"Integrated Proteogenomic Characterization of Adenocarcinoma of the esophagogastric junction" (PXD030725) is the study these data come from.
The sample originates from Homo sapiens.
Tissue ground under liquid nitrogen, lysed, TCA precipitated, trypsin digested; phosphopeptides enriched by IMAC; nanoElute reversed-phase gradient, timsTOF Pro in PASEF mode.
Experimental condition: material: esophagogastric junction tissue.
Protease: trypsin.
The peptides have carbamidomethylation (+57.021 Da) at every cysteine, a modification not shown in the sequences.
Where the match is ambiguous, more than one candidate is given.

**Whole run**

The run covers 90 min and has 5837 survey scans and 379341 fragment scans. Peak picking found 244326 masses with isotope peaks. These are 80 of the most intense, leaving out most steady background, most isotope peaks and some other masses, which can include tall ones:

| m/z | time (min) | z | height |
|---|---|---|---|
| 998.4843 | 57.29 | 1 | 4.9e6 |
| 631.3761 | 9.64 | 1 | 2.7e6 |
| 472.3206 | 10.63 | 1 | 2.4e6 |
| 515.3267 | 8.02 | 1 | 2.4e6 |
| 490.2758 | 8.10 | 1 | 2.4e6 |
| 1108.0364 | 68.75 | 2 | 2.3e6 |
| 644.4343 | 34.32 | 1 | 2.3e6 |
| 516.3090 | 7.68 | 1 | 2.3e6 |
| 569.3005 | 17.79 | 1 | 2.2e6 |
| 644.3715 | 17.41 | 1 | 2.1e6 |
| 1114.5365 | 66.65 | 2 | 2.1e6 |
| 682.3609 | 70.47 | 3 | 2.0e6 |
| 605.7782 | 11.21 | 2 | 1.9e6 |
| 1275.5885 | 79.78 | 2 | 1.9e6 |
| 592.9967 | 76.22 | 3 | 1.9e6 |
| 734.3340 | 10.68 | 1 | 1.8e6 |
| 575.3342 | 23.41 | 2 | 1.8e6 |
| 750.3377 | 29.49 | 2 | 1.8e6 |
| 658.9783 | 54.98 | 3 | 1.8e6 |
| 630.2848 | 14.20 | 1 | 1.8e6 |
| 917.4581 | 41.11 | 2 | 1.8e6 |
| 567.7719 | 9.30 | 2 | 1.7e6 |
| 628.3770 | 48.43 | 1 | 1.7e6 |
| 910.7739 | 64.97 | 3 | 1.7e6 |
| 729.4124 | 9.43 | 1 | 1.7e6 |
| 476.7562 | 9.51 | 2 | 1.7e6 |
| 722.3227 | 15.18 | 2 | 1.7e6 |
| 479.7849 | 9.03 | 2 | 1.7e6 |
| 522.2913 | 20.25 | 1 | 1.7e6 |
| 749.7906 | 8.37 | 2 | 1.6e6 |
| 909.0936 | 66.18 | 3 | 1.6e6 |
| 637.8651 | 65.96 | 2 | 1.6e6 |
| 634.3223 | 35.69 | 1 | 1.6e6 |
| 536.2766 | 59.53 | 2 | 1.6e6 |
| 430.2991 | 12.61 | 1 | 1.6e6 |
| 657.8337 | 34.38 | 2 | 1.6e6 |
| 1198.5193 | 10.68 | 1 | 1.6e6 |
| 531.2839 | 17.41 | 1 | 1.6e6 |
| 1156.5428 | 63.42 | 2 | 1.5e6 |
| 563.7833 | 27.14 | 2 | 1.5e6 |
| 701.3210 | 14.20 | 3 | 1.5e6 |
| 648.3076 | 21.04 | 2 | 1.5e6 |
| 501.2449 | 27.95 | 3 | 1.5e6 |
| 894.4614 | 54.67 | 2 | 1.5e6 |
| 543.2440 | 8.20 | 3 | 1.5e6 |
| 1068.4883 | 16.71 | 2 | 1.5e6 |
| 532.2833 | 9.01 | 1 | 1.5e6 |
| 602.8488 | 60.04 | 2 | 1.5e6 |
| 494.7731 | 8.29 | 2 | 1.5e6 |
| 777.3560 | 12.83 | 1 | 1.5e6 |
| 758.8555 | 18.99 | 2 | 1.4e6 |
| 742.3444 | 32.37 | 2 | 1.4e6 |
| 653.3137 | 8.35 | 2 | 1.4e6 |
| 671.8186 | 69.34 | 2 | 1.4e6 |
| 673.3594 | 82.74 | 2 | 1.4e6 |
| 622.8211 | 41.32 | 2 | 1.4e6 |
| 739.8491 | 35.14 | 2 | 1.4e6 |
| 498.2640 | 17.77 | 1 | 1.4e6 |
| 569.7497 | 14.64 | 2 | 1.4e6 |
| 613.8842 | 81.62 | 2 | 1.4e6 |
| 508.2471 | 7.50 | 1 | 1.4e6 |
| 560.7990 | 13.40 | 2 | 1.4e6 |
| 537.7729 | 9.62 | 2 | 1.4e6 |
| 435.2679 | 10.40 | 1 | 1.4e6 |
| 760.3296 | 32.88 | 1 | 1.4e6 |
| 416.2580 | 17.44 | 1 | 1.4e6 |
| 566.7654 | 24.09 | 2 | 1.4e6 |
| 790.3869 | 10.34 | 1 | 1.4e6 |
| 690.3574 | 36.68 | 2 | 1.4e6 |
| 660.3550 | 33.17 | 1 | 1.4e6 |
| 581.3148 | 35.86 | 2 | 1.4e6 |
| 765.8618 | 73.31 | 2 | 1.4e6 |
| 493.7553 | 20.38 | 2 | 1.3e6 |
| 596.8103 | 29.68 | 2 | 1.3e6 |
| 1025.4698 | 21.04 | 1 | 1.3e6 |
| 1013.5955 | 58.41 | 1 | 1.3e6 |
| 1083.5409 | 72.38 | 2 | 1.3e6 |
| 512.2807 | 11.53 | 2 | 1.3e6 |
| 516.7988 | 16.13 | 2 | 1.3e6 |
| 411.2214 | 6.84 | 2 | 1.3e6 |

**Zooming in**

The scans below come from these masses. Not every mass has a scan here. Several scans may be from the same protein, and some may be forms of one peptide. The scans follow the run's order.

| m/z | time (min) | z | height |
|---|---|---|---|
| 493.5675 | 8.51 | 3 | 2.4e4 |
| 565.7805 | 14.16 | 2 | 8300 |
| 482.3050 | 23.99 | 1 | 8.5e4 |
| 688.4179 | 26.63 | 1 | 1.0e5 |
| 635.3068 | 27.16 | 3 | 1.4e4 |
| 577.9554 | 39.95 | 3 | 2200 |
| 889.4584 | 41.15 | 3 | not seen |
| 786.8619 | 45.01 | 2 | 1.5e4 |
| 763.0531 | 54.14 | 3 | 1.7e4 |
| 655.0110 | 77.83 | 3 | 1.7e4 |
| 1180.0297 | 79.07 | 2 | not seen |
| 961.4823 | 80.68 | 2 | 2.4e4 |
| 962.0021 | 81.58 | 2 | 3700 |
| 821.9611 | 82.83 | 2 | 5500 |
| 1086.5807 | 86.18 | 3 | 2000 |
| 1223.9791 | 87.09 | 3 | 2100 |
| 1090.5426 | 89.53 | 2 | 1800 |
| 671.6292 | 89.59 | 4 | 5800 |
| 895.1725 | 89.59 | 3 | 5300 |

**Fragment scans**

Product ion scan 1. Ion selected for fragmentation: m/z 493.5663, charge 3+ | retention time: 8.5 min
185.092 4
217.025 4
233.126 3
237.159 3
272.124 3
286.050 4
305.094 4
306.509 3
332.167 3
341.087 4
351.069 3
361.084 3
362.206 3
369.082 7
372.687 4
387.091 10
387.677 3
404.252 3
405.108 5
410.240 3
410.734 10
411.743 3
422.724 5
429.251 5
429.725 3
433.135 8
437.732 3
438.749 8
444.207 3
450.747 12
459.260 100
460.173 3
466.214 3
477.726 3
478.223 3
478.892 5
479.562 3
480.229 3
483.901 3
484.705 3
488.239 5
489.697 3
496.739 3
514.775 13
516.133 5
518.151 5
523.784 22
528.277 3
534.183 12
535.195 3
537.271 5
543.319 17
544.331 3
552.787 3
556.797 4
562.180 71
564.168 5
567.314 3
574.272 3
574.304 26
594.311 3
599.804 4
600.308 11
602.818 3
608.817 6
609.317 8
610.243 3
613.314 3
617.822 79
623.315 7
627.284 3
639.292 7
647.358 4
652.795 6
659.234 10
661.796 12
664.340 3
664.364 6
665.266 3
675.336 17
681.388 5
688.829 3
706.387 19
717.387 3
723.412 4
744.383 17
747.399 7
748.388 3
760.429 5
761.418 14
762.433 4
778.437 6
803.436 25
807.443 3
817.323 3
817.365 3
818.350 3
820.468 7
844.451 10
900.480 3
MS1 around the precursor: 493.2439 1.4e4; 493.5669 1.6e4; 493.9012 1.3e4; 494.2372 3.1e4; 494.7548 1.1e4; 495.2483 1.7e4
Hits: not identified

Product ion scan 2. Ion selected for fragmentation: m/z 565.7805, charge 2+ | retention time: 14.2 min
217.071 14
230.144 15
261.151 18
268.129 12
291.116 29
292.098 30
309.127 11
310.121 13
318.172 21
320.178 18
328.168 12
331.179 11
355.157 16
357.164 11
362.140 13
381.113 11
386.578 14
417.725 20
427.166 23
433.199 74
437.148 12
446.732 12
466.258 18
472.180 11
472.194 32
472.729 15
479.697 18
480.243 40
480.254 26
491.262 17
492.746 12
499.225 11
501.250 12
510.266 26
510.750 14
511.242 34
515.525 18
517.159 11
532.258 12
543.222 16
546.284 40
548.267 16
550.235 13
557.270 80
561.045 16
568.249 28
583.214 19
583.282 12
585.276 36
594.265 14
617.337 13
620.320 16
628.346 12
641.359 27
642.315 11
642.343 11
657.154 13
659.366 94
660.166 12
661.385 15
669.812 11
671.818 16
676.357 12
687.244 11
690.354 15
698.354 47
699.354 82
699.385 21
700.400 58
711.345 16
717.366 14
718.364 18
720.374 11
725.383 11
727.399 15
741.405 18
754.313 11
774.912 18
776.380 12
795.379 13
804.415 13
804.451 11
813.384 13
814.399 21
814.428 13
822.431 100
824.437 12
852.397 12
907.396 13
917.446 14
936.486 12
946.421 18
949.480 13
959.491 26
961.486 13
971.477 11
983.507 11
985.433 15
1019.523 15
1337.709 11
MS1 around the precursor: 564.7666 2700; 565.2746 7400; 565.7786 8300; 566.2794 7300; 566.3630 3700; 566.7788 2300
Hits:
#1 GNHYILN(+0.98)GNK, 98%
Source protein: Isovaleryl-CoA dehydrogenase, mitochondrial (IVD, P26440)
Fragment ions:
y2 261.151
y3 318.172
y4 433.199
y5 546.284
y6 659.366
y7 822.431
y8 959.491
y8^2 480.254
b3 309.127
b4 472.194
b5 585.276
b6 698.354
b7 813.384
y6-17 642.343
b3-18 291.116
b3-17 292.098
b5-17 568.249
b7-18 795.379
b8-18 852.397
p-17^2 557.270

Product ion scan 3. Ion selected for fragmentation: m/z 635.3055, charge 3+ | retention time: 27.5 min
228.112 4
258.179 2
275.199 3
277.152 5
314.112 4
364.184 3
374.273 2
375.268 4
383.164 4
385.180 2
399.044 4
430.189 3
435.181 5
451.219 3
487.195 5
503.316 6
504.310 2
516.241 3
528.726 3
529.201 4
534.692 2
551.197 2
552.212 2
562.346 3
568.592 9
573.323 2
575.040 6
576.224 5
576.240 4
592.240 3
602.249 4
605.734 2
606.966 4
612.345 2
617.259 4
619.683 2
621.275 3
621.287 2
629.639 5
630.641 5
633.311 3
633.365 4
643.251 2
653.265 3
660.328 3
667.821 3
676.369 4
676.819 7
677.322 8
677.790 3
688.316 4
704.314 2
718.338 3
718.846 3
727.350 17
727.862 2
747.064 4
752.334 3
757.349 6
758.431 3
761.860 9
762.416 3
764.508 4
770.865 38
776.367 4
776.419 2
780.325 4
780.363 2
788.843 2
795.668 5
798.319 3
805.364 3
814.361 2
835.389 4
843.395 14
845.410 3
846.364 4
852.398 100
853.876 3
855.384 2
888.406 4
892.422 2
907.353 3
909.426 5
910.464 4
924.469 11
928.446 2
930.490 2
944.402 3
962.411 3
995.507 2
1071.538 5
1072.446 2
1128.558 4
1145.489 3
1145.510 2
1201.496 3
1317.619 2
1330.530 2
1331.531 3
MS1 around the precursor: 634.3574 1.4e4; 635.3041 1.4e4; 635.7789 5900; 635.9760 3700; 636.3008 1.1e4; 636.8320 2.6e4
Hits:
#1 SLYSTSHGFYEEEVKK, 99%
Source protein: Ethylmalonyl-CoA decarboxylase (ECHDC1, Q9NTX5)
Fragment ions:
y3 374.273
y4 503.316
y7 924.469
y8 1071.538
y9 1128.558
y10^2 633.311
y11^2 676.819
y12^2 727.350
y13^2 770.865
y14^2 852.398
b3 364.184
b4 451.219
b7 776.367
y2-17 258.179
y11-18^2 667.821
y12-18^2 718.338
y12-17^2 718.846
y13-18^2 761.860
y14-18^2 843.395
b6-18 621.287
p-17^3 629.639
LY internal 277.152
TSHG internal 383.164
YEEE internal 551.197
y11^2 iso1 677.322

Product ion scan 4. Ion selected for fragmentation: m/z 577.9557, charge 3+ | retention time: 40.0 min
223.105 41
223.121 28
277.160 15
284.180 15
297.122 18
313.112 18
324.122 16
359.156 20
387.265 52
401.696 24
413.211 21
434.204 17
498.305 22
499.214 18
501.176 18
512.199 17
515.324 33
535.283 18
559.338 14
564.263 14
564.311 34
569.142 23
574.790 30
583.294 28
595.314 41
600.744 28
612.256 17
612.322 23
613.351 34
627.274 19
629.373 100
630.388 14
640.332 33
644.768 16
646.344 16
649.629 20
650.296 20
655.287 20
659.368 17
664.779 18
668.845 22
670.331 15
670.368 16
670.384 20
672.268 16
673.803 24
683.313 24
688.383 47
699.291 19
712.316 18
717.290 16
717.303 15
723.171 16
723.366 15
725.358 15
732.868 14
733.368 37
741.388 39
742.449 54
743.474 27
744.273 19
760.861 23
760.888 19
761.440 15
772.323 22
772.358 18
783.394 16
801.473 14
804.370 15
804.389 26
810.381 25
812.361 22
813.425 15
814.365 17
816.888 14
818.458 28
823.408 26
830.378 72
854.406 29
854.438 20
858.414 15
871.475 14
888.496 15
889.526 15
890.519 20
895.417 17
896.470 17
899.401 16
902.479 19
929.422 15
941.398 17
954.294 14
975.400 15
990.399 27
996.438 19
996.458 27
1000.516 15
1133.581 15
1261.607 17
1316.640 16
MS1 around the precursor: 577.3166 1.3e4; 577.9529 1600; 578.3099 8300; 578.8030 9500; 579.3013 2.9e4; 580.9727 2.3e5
Hits:
#1 SYGAHSNLCINQLVR, 99%
Source protein: Isovaleryl-CoA dehydrogenase, mitochondrial (IVD, P26440)
Fragment ions:
y3 387.265
y4 515.324
y5 629.373
y6 742.449
y7 902.479
y13^2 741.388
b7 717.290
b7^2 359.156
b8 830.378
b9 990.399
y4-17 498.305
y11-17^2 668.845
y13-17^2 732.868
b7-18 699.291
b8-18 812.361
b11-17^2 600.744
b12-17^2 664.779
a2 223.105

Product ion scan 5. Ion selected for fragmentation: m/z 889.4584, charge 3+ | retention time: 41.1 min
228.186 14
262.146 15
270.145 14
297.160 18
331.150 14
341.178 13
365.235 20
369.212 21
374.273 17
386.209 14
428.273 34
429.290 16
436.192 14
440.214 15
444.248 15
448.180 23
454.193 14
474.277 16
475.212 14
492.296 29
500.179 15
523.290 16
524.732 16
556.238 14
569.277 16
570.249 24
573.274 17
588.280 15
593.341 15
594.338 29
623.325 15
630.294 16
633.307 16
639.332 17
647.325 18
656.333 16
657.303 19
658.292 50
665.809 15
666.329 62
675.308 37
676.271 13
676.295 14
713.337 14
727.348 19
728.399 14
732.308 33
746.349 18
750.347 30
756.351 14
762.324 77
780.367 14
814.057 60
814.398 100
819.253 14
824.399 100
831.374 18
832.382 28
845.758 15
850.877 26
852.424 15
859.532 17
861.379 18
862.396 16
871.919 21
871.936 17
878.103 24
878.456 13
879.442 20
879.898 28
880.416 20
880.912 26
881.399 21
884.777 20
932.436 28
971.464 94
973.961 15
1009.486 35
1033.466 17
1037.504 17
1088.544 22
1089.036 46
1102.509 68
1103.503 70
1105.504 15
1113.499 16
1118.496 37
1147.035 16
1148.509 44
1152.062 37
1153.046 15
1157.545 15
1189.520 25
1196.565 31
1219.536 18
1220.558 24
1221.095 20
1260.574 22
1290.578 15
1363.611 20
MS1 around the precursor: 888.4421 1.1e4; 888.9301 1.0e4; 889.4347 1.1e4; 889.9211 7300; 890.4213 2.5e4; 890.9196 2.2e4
Compared with scan 3, this peptide measures about 762.46 Da heavier. Recurring here: scan 3's y3, y10^2 and y12^2.
Hits:
#1 LLHQTGLSLYSTSHGFYEEEVKK, 90%
Source protein: Ethylmalonyl-CoA decarboxylase (ECHDC1, Q9NTX5)
Fragment ions:
y3 374.273
y10^2 633.307
y12^2 727.348
y18^2 1037.504
y20^2 1152.062
y21^3 814.057
b4 492.296
b5 593.341
b16^2 871.936
b20^2 1147.035
b21^2 1196.565
b4-18 474.277
b18-17^2 1009.486
y21^3 iso1 814.398

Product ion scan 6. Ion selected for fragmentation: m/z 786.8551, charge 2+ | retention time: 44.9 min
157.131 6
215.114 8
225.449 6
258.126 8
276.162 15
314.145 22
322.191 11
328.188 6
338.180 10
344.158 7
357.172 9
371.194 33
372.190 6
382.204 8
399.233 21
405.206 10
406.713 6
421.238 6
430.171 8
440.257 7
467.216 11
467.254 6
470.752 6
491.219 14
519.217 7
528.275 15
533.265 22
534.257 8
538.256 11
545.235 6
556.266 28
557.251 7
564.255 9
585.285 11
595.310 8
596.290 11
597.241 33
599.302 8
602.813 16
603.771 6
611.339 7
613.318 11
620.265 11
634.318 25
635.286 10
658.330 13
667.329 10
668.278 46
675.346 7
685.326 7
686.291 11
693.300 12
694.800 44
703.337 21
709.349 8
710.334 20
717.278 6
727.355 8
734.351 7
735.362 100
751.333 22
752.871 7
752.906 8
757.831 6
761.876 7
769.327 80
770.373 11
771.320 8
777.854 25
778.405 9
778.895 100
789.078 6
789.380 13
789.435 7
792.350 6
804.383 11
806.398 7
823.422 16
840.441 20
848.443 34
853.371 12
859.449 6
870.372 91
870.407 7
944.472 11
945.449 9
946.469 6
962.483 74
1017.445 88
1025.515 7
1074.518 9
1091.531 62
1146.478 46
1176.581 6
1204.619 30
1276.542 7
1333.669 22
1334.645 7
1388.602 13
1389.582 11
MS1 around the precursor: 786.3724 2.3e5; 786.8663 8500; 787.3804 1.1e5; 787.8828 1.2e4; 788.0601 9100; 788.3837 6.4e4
Hits:
#1 ALGGGAEFTTACDFR, 99%
Source protein: Ethylmalonyl-CoA decarboxylase (ECHDC1, Q9NTX5)
Fragment ions:
y2 322.191
y4 597.241
y5 668.278
y6 769.327
y7 870.372
y8 1017.445
y9 1146.478
y13 1388.602
y13^2 694.800
y14^2 751.333
b7 556.266
b8 703.337
b9 804.383
y13-17^2 686.291
b5-18 338.180
b7-18 538.256
b8-18 685.326
a2 157.131
a7 528.275
a8 675.346
p-18^2 777.854

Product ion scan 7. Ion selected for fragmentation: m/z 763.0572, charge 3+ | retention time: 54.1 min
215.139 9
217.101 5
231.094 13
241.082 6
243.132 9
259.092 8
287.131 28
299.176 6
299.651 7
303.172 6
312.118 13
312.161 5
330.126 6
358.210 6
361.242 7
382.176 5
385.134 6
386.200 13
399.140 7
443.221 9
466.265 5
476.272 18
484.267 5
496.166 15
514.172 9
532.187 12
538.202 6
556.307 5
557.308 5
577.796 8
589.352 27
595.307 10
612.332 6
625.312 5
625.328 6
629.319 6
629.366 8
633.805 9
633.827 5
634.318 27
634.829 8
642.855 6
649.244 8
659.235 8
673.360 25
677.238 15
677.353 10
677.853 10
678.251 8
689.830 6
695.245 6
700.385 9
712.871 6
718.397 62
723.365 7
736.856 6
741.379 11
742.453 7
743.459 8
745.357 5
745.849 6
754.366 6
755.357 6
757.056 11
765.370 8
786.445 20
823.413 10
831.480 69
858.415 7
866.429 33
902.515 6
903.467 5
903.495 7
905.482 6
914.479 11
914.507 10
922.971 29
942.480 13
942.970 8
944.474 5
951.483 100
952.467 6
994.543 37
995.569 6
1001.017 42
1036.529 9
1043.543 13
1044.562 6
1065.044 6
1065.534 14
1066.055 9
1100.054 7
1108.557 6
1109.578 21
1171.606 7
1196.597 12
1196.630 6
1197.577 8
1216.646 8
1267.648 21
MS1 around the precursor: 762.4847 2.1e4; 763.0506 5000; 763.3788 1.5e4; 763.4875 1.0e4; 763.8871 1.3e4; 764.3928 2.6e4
Compared with scan 4, this peptide measures about 555.30 Da heavier. The peaks in common include that scan's y5, y6 and y13^2.
Hits:
#1 ASGAVGLSYGAHSNLCINQLVR, 99%
Source protein: Isovaleryl-CoA dehydrogenase, mitochondrial (IVD, P26440)
Fragment ions:
y5 629.366
y6 742.453
y10 1216.646
y11^2 677.353
y12^2 712.871
y13^2 741.379
y15^2 866.429
y16^2 922.971
y17^2 951.483
y18^2 1001.017
y19^2 1036.529
y20^2 1065.044
y21^2 1108.557
b4 287.131
b5 386.200
b6 443.221
b7 556.307
y17-18^2 942.480
y17-17^2 942.970
y21-17^2 1100.054
b8-18 625.328
p-18^3 757.056
y11^2 iso1 677.853
Likely co-fragmented peptide: EEASDYLELDTIK (2+), giving b2 259.092, b3 330.126, y3 361.242, y4 476.272, b5 532.187, y5 589.352, b6 695.245, y6 718.397, y7 831.480, y8 994.543, y10 1196.597

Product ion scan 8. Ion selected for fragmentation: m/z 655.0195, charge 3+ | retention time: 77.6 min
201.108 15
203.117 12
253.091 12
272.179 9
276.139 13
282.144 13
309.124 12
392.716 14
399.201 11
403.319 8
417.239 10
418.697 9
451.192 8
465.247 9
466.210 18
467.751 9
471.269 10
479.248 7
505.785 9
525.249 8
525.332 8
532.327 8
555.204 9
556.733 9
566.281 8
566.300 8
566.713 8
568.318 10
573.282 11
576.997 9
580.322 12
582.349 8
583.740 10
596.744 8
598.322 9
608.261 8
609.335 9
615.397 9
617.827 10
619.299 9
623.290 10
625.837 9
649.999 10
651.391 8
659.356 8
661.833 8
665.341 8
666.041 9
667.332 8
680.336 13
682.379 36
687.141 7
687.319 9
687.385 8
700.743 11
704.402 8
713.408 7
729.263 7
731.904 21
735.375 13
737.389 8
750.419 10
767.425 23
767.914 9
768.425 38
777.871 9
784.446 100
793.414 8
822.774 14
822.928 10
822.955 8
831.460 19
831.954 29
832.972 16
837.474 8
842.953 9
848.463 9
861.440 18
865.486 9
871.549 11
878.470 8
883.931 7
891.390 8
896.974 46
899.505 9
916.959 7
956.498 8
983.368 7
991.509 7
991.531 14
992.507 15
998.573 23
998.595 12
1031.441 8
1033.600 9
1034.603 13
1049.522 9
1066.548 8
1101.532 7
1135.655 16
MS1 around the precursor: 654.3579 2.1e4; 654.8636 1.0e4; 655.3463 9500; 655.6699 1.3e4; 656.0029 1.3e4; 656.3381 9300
Hits:
#1 GLMQAVLDHTIPYLHVR, 99%
Source protein: Isovaleryl-CoA dehydrogenase, mitochondrial (IVD, P26440)
Fragment ions:
y5 687.385
y6 784.446
y8 998.573
y9 1135.655
y9^2 568.318
y10^2 625.837
y11^2 682.379
y12^2 731.904
y13^2 767.425
y14^2 831.460
y15^2 896.974
y15^3 598.322
b7 713.408
b10 1066.548
y14-17^2 822.955
b10-17 1049.522
b10-17^2 525.249
b14-18^2 767.914
VLDH internal 465.247

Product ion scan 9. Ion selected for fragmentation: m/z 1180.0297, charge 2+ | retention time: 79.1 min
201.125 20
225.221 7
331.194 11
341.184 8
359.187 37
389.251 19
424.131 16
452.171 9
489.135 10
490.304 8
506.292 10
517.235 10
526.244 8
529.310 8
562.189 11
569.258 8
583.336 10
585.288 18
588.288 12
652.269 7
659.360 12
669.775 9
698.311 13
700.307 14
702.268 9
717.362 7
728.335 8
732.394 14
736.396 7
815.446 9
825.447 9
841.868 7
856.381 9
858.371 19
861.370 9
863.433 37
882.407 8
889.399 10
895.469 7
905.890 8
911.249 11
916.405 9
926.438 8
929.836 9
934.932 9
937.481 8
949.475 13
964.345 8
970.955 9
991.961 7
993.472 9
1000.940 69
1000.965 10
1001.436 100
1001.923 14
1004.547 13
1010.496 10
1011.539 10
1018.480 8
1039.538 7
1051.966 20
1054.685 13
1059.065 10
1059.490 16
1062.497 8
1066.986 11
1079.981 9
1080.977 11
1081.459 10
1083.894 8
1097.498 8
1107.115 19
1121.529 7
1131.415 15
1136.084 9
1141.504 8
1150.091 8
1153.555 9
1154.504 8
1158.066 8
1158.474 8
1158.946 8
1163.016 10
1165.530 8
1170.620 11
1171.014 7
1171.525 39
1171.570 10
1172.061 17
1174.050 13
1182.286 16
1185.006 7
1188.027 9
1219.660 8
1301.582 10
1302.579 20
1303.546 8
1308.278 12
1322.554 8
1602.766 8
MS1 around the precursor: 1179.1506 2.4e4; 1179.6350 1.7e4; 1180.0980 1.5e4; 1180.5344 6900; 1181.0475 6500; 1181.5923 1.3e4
Hits:
#1 SLGTPEDGMAVCMFMQNTLTR, 99%
Source protein: Ethylmalonyl-CoA decarboxylase (ECHDC1, Q9NTX5)
Fragment ions:
y3 389.251
y4 490.304
y6 732.394
y7 863.433
y8 1010.496
y10 1301.582
y17^2 1000.940
y19^2 1079.981
b2 201.125
b4 359.187
b6 585.288
b7 700.307
y8-17 993.472
b4-18 341.184
p-18^2 1171.014
p-17^2 1171.525
y17^2 iso1 1001.436

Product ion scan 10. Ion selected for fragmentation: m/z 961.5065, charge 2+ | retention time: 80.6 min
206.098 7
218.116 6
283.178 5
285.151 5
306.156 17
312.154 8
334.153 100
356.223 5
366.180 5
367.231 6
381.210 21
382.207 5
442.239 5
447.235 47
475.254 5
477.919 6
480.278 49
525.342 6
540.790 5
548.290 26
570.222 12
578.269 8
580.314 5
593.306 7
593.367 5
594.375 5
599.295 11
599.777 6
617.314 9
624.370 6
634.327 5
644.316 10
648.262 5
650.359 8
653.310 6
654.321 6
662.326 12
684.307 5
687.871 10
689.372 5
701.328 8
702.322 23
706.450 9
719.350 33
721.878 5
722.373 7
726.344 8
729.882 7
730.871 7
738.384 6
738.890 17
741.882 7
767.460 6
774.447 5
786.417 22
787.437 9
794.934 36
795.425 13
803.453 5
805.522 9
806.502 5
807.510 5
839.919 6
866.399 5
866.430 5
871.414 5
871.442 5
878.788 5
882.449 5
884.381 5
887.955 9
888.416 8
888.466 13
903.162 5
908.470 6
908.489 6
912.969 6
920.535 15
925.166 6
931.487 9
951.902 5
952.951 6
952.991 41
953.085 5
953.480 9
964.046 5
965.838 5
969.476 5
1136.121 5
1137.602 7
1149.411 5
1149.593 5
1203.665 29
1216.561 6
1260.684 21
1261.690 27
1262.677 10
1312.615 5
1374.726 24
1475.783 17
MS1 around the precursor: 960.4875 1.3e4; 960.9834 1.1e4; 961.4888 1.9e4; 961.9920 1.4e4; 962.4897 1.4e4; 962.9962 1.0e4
Hits:
#1 FWITNGPDADVLIVYAK, 99%
Source protein: Isovaleryl-CoA dehydrogenase, mitochondrial (IVD, P26440)
Fragment ions:
y3 381.210
y4 480.278
y5 593.367
y6 706.450
y7 805.522
y8 920.535
y11 1203.665
y12 1260.684
y13 1374.726
y13^2 687.871
y14 1475.783
y14^2 738.384
y15^2 794.934
y16^2 887.955
b2 334.153
b3 447.235
b4 548.290
b5 662.326
b6 719.350
b11 1216.561
y14-17^2 729.882
y15-17^2 786.417
b5-18 644.316
b6-18 701.328
b6-17 702.322
b12-17 1312.615
a2 306.156
p-17^2 952.991
y12 iso1 1261.690

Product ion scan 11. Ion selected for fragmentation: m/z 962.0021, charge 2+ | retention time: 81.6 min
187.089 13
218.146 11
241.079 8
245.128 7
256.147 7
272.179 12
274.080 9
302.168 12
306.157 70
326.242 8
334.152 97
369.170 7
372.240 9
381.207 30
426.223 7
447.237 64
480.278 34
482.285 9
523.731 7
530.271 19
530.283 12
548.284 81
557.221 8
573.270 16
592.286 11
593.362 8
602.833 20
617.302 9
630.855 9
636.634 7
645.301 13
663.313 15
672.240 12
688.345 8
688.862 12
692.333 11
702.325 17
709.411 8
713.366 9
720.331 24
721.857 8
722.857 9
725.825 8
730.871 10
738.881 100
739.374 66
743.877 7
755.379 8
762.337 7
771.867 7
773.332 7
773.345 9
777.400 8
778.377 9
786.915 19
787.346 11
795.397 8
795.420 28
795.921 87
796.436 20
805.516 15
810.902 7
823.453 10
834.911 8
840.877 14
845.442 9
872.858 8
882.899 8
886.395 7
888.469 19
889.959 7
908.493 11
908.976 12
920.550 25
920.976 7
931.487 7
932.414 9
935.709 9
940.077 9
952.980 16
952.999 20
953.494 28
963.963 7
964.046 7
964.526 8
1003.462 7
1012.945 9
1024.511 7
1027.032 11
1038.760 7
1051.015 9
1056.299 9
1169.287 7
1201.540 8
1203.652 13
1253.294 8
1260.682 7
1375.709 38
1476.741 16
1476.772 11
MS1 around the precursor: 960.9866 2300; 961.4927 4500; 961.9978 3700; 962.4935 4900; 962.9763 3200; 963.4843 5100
Against scan 10, this peptide measures about 0.99 Da heavier. The peaks in common include that scan's b4, y3, y4, y5, y7, y8, y11 and y12. Moved by the same mass, divided by the ion's charge: that scan's b5 to 663.313, b6 to 720.331, y13 to 1375.709, y14 to 1476.772, y14^2 to 738.881.
Hits:
#1 FWITN(+0.98)GPDADVLIVYAK, 99%
Source protein: Isovaleryl-CoA dehydrogenase, mitochondrial (IVD, P26440)
Fragment ions:
y2 218.146
y3 381.207
y4 480.278
y5 593.362
y7 805.516
y8 920.550
y11 1203.652
y12 1260.682
y12^2 630.855
y13 1375.709
y14 1476.772
y14^2 738.881
y15^2 795.420
y16^2 888.469
b2 334.152
b3 447.237
b4 548.284
b5 663.313
b6 720.331
b8 932.414
b9 1003.462
y15-17^2 786.915
b4-18 530.271
b5-18 645.301
b6-18 702.325
a2 306.157
p-18^2 952.999
p-17^2 953.494
VLI internal 326.242

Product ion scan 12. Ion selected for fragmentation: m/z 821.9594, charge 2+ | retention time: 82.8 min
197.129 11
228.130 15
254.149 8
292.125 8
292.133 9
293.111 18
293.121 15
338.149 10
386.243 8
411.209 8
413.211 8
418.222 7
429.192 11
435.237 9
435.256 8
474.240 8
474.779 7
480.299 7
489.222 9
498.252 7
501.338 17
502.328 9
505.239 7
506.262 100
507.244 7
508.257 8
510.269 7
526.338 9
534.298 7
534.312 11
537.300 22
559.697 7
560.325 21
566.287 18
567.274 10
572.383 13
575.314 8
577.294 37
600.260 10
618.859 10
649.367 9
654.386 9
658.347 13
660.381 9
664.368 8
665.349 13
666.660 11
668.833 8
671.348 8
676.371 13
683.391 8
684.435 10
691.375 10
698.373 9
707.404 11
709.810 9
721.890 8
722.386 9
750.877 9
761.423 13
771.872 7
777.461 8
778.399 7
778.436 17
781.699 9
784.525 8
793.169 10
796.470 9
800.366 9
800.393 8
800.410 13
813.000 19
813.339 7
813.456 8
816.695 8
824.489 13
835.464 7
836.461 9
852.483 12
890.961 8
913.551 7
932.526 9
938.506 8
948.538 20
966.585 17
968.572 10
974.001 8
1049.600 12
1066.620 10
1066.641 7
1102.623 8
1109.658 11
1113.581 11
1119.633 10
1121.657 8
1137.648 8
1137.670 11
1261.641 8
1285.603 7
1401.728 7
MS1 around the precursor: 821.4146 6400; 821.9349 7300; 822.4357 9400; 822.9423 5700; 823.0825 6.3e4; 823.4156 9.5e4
Hits:
#1 QLGNLGVLGITAPVQY, 85%
Source protein: Isovaleryl-CoA dehydrogenase, mitochondrial (IVD, P26440)
Fragment ions:
y4 506.262
y5 577.294
b4 413.211
b9 852.483
b11 1066.620
b12 1137.670
y2-18 292.125
y2-17 293.111
y4-17 489.222
b6-17 566.287
b7-18 664.368
b7-17 665.349
b8-18 777.461
b8-17 778.436
b9-17 835.464
b10-17 948.538
b11-17 1049.600
b12-18 1119.633
a9 824.489
a12 1109.658
p-17^2 813.456

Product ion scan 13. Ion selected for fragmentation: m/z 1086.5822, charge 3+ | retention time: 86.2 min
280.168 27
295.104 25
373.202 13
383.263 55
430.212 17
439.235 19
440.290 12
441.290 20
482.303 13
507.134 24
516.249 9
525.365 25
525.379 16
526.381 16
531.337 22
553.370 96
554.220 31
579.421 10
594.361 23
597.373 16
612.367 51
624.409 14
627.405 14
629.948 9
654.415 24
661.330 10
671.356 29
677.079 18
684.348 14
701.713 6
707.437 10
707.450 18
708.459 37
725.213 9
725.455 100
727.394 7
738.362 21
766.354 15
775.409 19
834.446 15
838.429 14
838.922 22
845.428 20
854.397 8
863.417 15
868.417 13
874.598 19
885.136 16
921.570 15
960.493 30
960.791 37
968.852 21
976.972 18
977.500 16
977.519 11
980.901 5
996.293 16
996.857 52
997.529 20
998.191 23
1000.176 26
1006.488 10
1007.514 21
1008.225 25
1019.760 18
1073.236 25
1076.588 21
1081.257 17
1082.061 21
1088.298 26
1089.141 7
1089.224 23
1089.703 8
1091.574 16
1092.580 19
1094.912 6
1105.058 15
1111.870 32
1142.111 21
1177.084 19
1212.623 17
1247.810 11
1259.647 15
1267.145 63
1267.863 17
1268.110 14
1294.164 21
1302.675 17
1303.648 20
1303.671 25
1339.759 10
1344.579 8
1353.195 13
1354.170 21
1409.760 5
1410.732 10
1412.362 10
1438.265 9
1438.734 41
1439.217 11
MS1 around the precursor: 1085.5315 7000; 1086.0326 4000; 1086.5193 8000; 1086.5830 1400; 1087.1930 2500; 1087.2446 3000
Hits:
#1 LGVLGITAPVQYGGSGLGYLEHVLVMEEISR, 65%
Source protein: Isovaleryl-CoA dehydrogenase, mitochondrial (IVD, P26440), if the peptide is right
Fragment ions:
y7 863.417
y10 1212.623
y11^2 671.356
y20^2 1105.058
y23^2 1267.145
y24^2 1302.675
y25^2 1353.195
y27^2 1438.265
y28^3 996.857
b4 383.263
b5 440.290
b6 553.370
b7 654.415
b8 725.455
b10 921.570
y7-18 845.428
y24-17^2 1294.164
b8-18 707.450
a6 525.379

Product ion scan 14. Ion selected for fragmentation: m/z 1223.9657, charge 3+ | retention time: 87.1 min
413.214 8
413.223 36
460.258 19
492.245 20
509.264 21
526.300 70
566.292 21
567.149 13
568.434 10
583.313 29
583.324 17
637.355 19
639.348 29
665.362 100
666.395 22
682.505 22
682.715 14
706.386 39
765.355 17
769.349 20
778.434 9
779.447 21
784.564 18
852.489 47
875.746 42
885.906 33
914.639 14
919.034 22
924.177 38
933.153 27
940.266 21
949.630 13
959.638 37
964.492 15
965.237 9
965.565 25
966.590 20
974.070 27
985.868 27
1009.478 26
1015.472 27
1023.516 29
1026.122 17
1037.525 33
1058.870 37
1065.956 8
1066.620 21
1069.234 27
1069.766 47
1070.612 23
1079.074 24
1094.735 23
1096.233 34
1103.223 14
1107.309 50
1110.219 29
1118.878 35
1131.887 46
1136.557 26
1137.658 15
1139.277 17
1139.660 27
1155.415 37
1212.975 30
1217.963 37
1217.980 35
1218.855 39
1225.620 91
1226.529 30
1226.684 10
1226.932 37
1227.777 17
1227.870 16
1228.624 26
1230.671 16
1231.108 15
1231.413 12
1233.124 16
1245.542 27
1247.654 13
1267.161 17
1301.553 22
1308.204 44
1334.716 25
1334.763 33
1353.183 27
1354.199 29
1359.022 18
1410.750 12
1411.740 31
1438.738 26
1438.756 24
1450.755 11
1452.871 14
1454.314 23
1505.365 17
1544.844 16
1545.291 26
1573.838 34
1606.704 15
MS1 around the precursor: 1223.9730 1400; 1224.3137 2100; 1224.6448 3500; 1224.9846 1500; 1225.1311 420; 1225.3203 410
Against scan 12, the neutral mass is about 2026.97 Da heavier. Recurring here: scan 12's b4, b9, b11 and b12.
Hits:
#1 QLGNLGVLGITAPVQYGGSGLGYLEHVLVMEEISR, 60%
Source protein: Isovaleryl-CoA dehydrogenase, mitochondrial (IVD, P26440), if the peptide is right
Fragment ions:
y19^2 1023.516
y23^2 1267.161
y25^2 1353.183
b4 413.214
b5 526.300
b6 583.324
b9 852.489
b10 965.565
b11 1066.620
b12 1137.658
b5-17 509.264
b6-17 566.292
b7-17 665.362
b8-17 778.434
p-18^3 1217.980

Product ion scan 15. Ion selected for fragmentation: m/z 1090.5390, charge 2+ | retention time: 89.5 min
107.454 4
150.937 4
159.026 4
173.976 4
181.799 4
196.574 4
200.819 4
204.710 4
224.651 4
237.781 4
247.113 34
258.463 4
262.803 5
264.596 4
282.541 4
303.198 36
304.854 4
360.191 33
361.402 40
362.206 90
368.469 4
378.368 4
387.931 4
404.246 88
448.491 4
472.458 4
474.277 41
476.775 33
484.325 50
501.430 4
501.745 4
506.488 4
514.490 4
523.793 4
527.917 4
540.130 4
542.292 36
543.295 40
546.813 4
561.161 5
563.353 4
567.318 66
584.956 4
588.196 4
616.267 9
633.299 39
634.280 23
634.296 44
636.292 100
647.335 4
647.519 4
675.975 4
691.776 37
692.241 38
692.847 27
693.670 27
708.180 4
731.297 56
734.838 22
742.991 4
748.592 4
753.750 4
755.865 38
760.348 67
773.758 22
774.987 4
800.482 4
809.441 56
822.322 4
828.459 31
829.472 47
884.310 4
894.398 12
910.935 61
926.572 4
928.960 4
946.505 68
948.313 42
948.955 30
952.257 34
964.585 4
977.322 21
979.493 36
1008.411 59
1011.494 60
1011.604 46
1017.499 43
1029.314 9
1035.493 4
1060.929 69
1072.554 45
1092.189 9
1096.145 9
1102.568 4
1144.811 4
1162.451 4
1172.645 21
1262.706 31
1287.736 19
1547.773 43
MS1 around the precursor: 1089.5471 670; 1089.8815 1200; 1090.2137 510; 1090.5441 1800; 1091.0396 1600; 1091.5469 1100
Hits:
#1 (+26.02)-YGIICMEDLIHEIYTVGK, 85%
Source protein: Large ribosomal subunit protein uL30 (RPL7, P18124)
Fragment ions:
y3 303.198
y4 404.246
y5 567.318
y7 809.441
y8 946.505
y10 1172.645
y13 1547.773
y15^2 910.935
b3 360.191
b5 633.299
b8 1008.411
b17^2 1017.499

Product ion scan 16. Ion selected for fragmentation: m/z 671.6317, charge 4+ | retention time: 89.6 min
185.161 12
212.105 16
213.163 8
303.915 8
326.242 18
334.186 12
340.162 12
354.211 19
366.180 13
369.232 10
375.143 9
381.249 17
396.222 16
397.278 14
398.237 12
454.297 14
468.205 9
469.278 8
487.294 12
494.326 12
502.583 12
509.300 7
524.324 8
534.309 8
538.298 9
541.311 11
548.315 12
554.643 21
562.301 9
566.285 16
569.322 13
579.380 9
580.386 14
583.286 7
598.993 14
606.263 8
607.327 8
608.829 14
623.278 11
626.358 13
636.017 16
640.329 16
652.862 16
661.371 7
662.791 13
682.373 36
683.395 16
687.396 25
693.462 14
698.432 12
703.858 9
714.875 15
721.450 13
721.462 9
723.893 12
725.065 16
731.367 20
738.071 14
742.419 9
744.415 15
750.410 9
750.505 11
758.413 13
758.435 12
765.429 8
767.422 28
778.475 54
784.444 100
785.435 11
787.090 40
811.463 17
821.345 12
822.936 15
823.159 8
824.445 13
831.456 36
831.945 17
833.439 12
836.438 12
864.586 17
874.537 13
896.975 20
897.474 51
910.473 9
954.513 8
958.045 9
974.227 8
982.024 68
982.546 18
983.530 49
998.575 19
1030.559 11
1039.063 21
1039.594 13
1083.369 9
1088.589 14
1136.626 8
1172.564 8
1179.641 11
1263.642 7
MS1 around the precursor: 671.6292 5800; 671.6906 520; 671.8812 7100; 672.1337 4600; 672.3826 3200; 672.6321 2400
Relative to scan 8, this peptide measures about 720.46 Da heavier. The peaks in common include scan 8's y5, y6, y8, y11^2, y13^2, y14^2 and y15^2.
Hits:
#1 LVLAGGPLGLMQAVLDHTIPYLHVR, 99%
Source protein: Isovaleryl-CoA dehydrogenase, mitochondrial (IVD, P26440)
Fragment ions:
y4 524.324
y5 687.396
y6 784.444
y8 998.575
y11^2 682.373
y13^2 767.422
y14^2 831.456
y14^3 554.643
y15^2 896.975
y16^3 636.017
y17^2 982.024
y19^3 725.065
y22^2 1179.641
y23^3 824.445
b2 213.163
b3 326.242
b4 397.278
b5 454.297
b8 721.462
b9 778.475
y13-18^2 758.435
y14-17^2 822.936
a2 185.161
a8 693.462
PLGL internal 381.249

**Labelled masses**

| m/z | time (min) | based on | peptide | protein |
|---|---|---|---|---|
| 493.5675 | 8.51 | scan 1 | unknown | - |
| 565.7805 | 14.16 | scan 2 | GNHYILN(+0.98)GNK | IVD |
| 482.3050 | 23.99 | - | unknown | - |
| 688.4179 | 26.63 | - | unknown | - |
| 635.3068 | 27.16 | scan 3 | SLYSTSHGFYEEEVKK | ECHDC1 |
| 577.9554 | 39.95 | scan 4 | SYGAHSNLCINQLVR | IVD |
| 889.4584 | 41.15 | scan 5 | LLHQTGLSLYSTSHGFYEEEVKK | ECHDC1 |
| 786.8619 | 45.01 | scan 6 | ALGGGAEFTTACDFR | ECHDC1 |
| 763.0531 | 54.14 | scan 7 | ASGAVGLSYGAHSNLCINQLVR | IVD |
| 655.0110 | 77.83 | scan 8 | GLMQAVLDHTIPYLHVR | IVD |
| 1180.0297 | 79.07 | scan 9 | SLGTPEDGMAVCMFMQNTLTR | ECHDC1 |
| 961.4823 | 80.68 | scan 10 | FWITNGPDADVLIVYAK | IVD |
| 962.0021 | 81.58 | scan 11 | FWITN(+0.98)GPDADVLIVYAK | IVD |
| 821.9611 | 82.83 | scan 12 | QLGNLGVLGITAPVQY | IVD |
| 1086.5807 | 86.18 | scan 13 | LGVLGITAPVQYGGSGLGYLEHVLVMEEISR (uncertain) | IVD, if the peptide is right |
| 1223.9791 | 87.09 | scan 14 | QLGNLGVLGITAPVQYGGSGLGYLEHVLVMEEISR (uncertain) | IVD, if the peptide is right |
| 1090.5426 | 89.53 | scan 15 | (+26.02)-YGIICMEDLIHEIYTVGK | RPL7 |
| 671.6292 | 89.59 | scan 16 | LVLAGGPLGLMQAVLDHTIPYLHVR | IVD |
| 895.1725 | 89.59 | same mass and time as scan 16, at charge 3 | LVLAGGPLGLMQAVLDHTIPYLHVR | IVD |

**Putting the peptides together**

- Scans 2, 4, 7, 8, 10, 11, 12 and 16: 7 peptides of Isovaleryl-CoA dehydrogenase, mitochondrial (IVD, P26440). These scans cover residues 86-101, 121-142, 187-213 and 288-312 of its 426 residues. Scans 13 and 14 may belong here too.
- Scans 3, 5, 6 and 9: 4 peptides of Ethylmalonyl-CoA decarboxylase (ECHDC1, Q9NTX5). These scans cover residues 23-45, 122-142 and 158-172 of its 307 residues.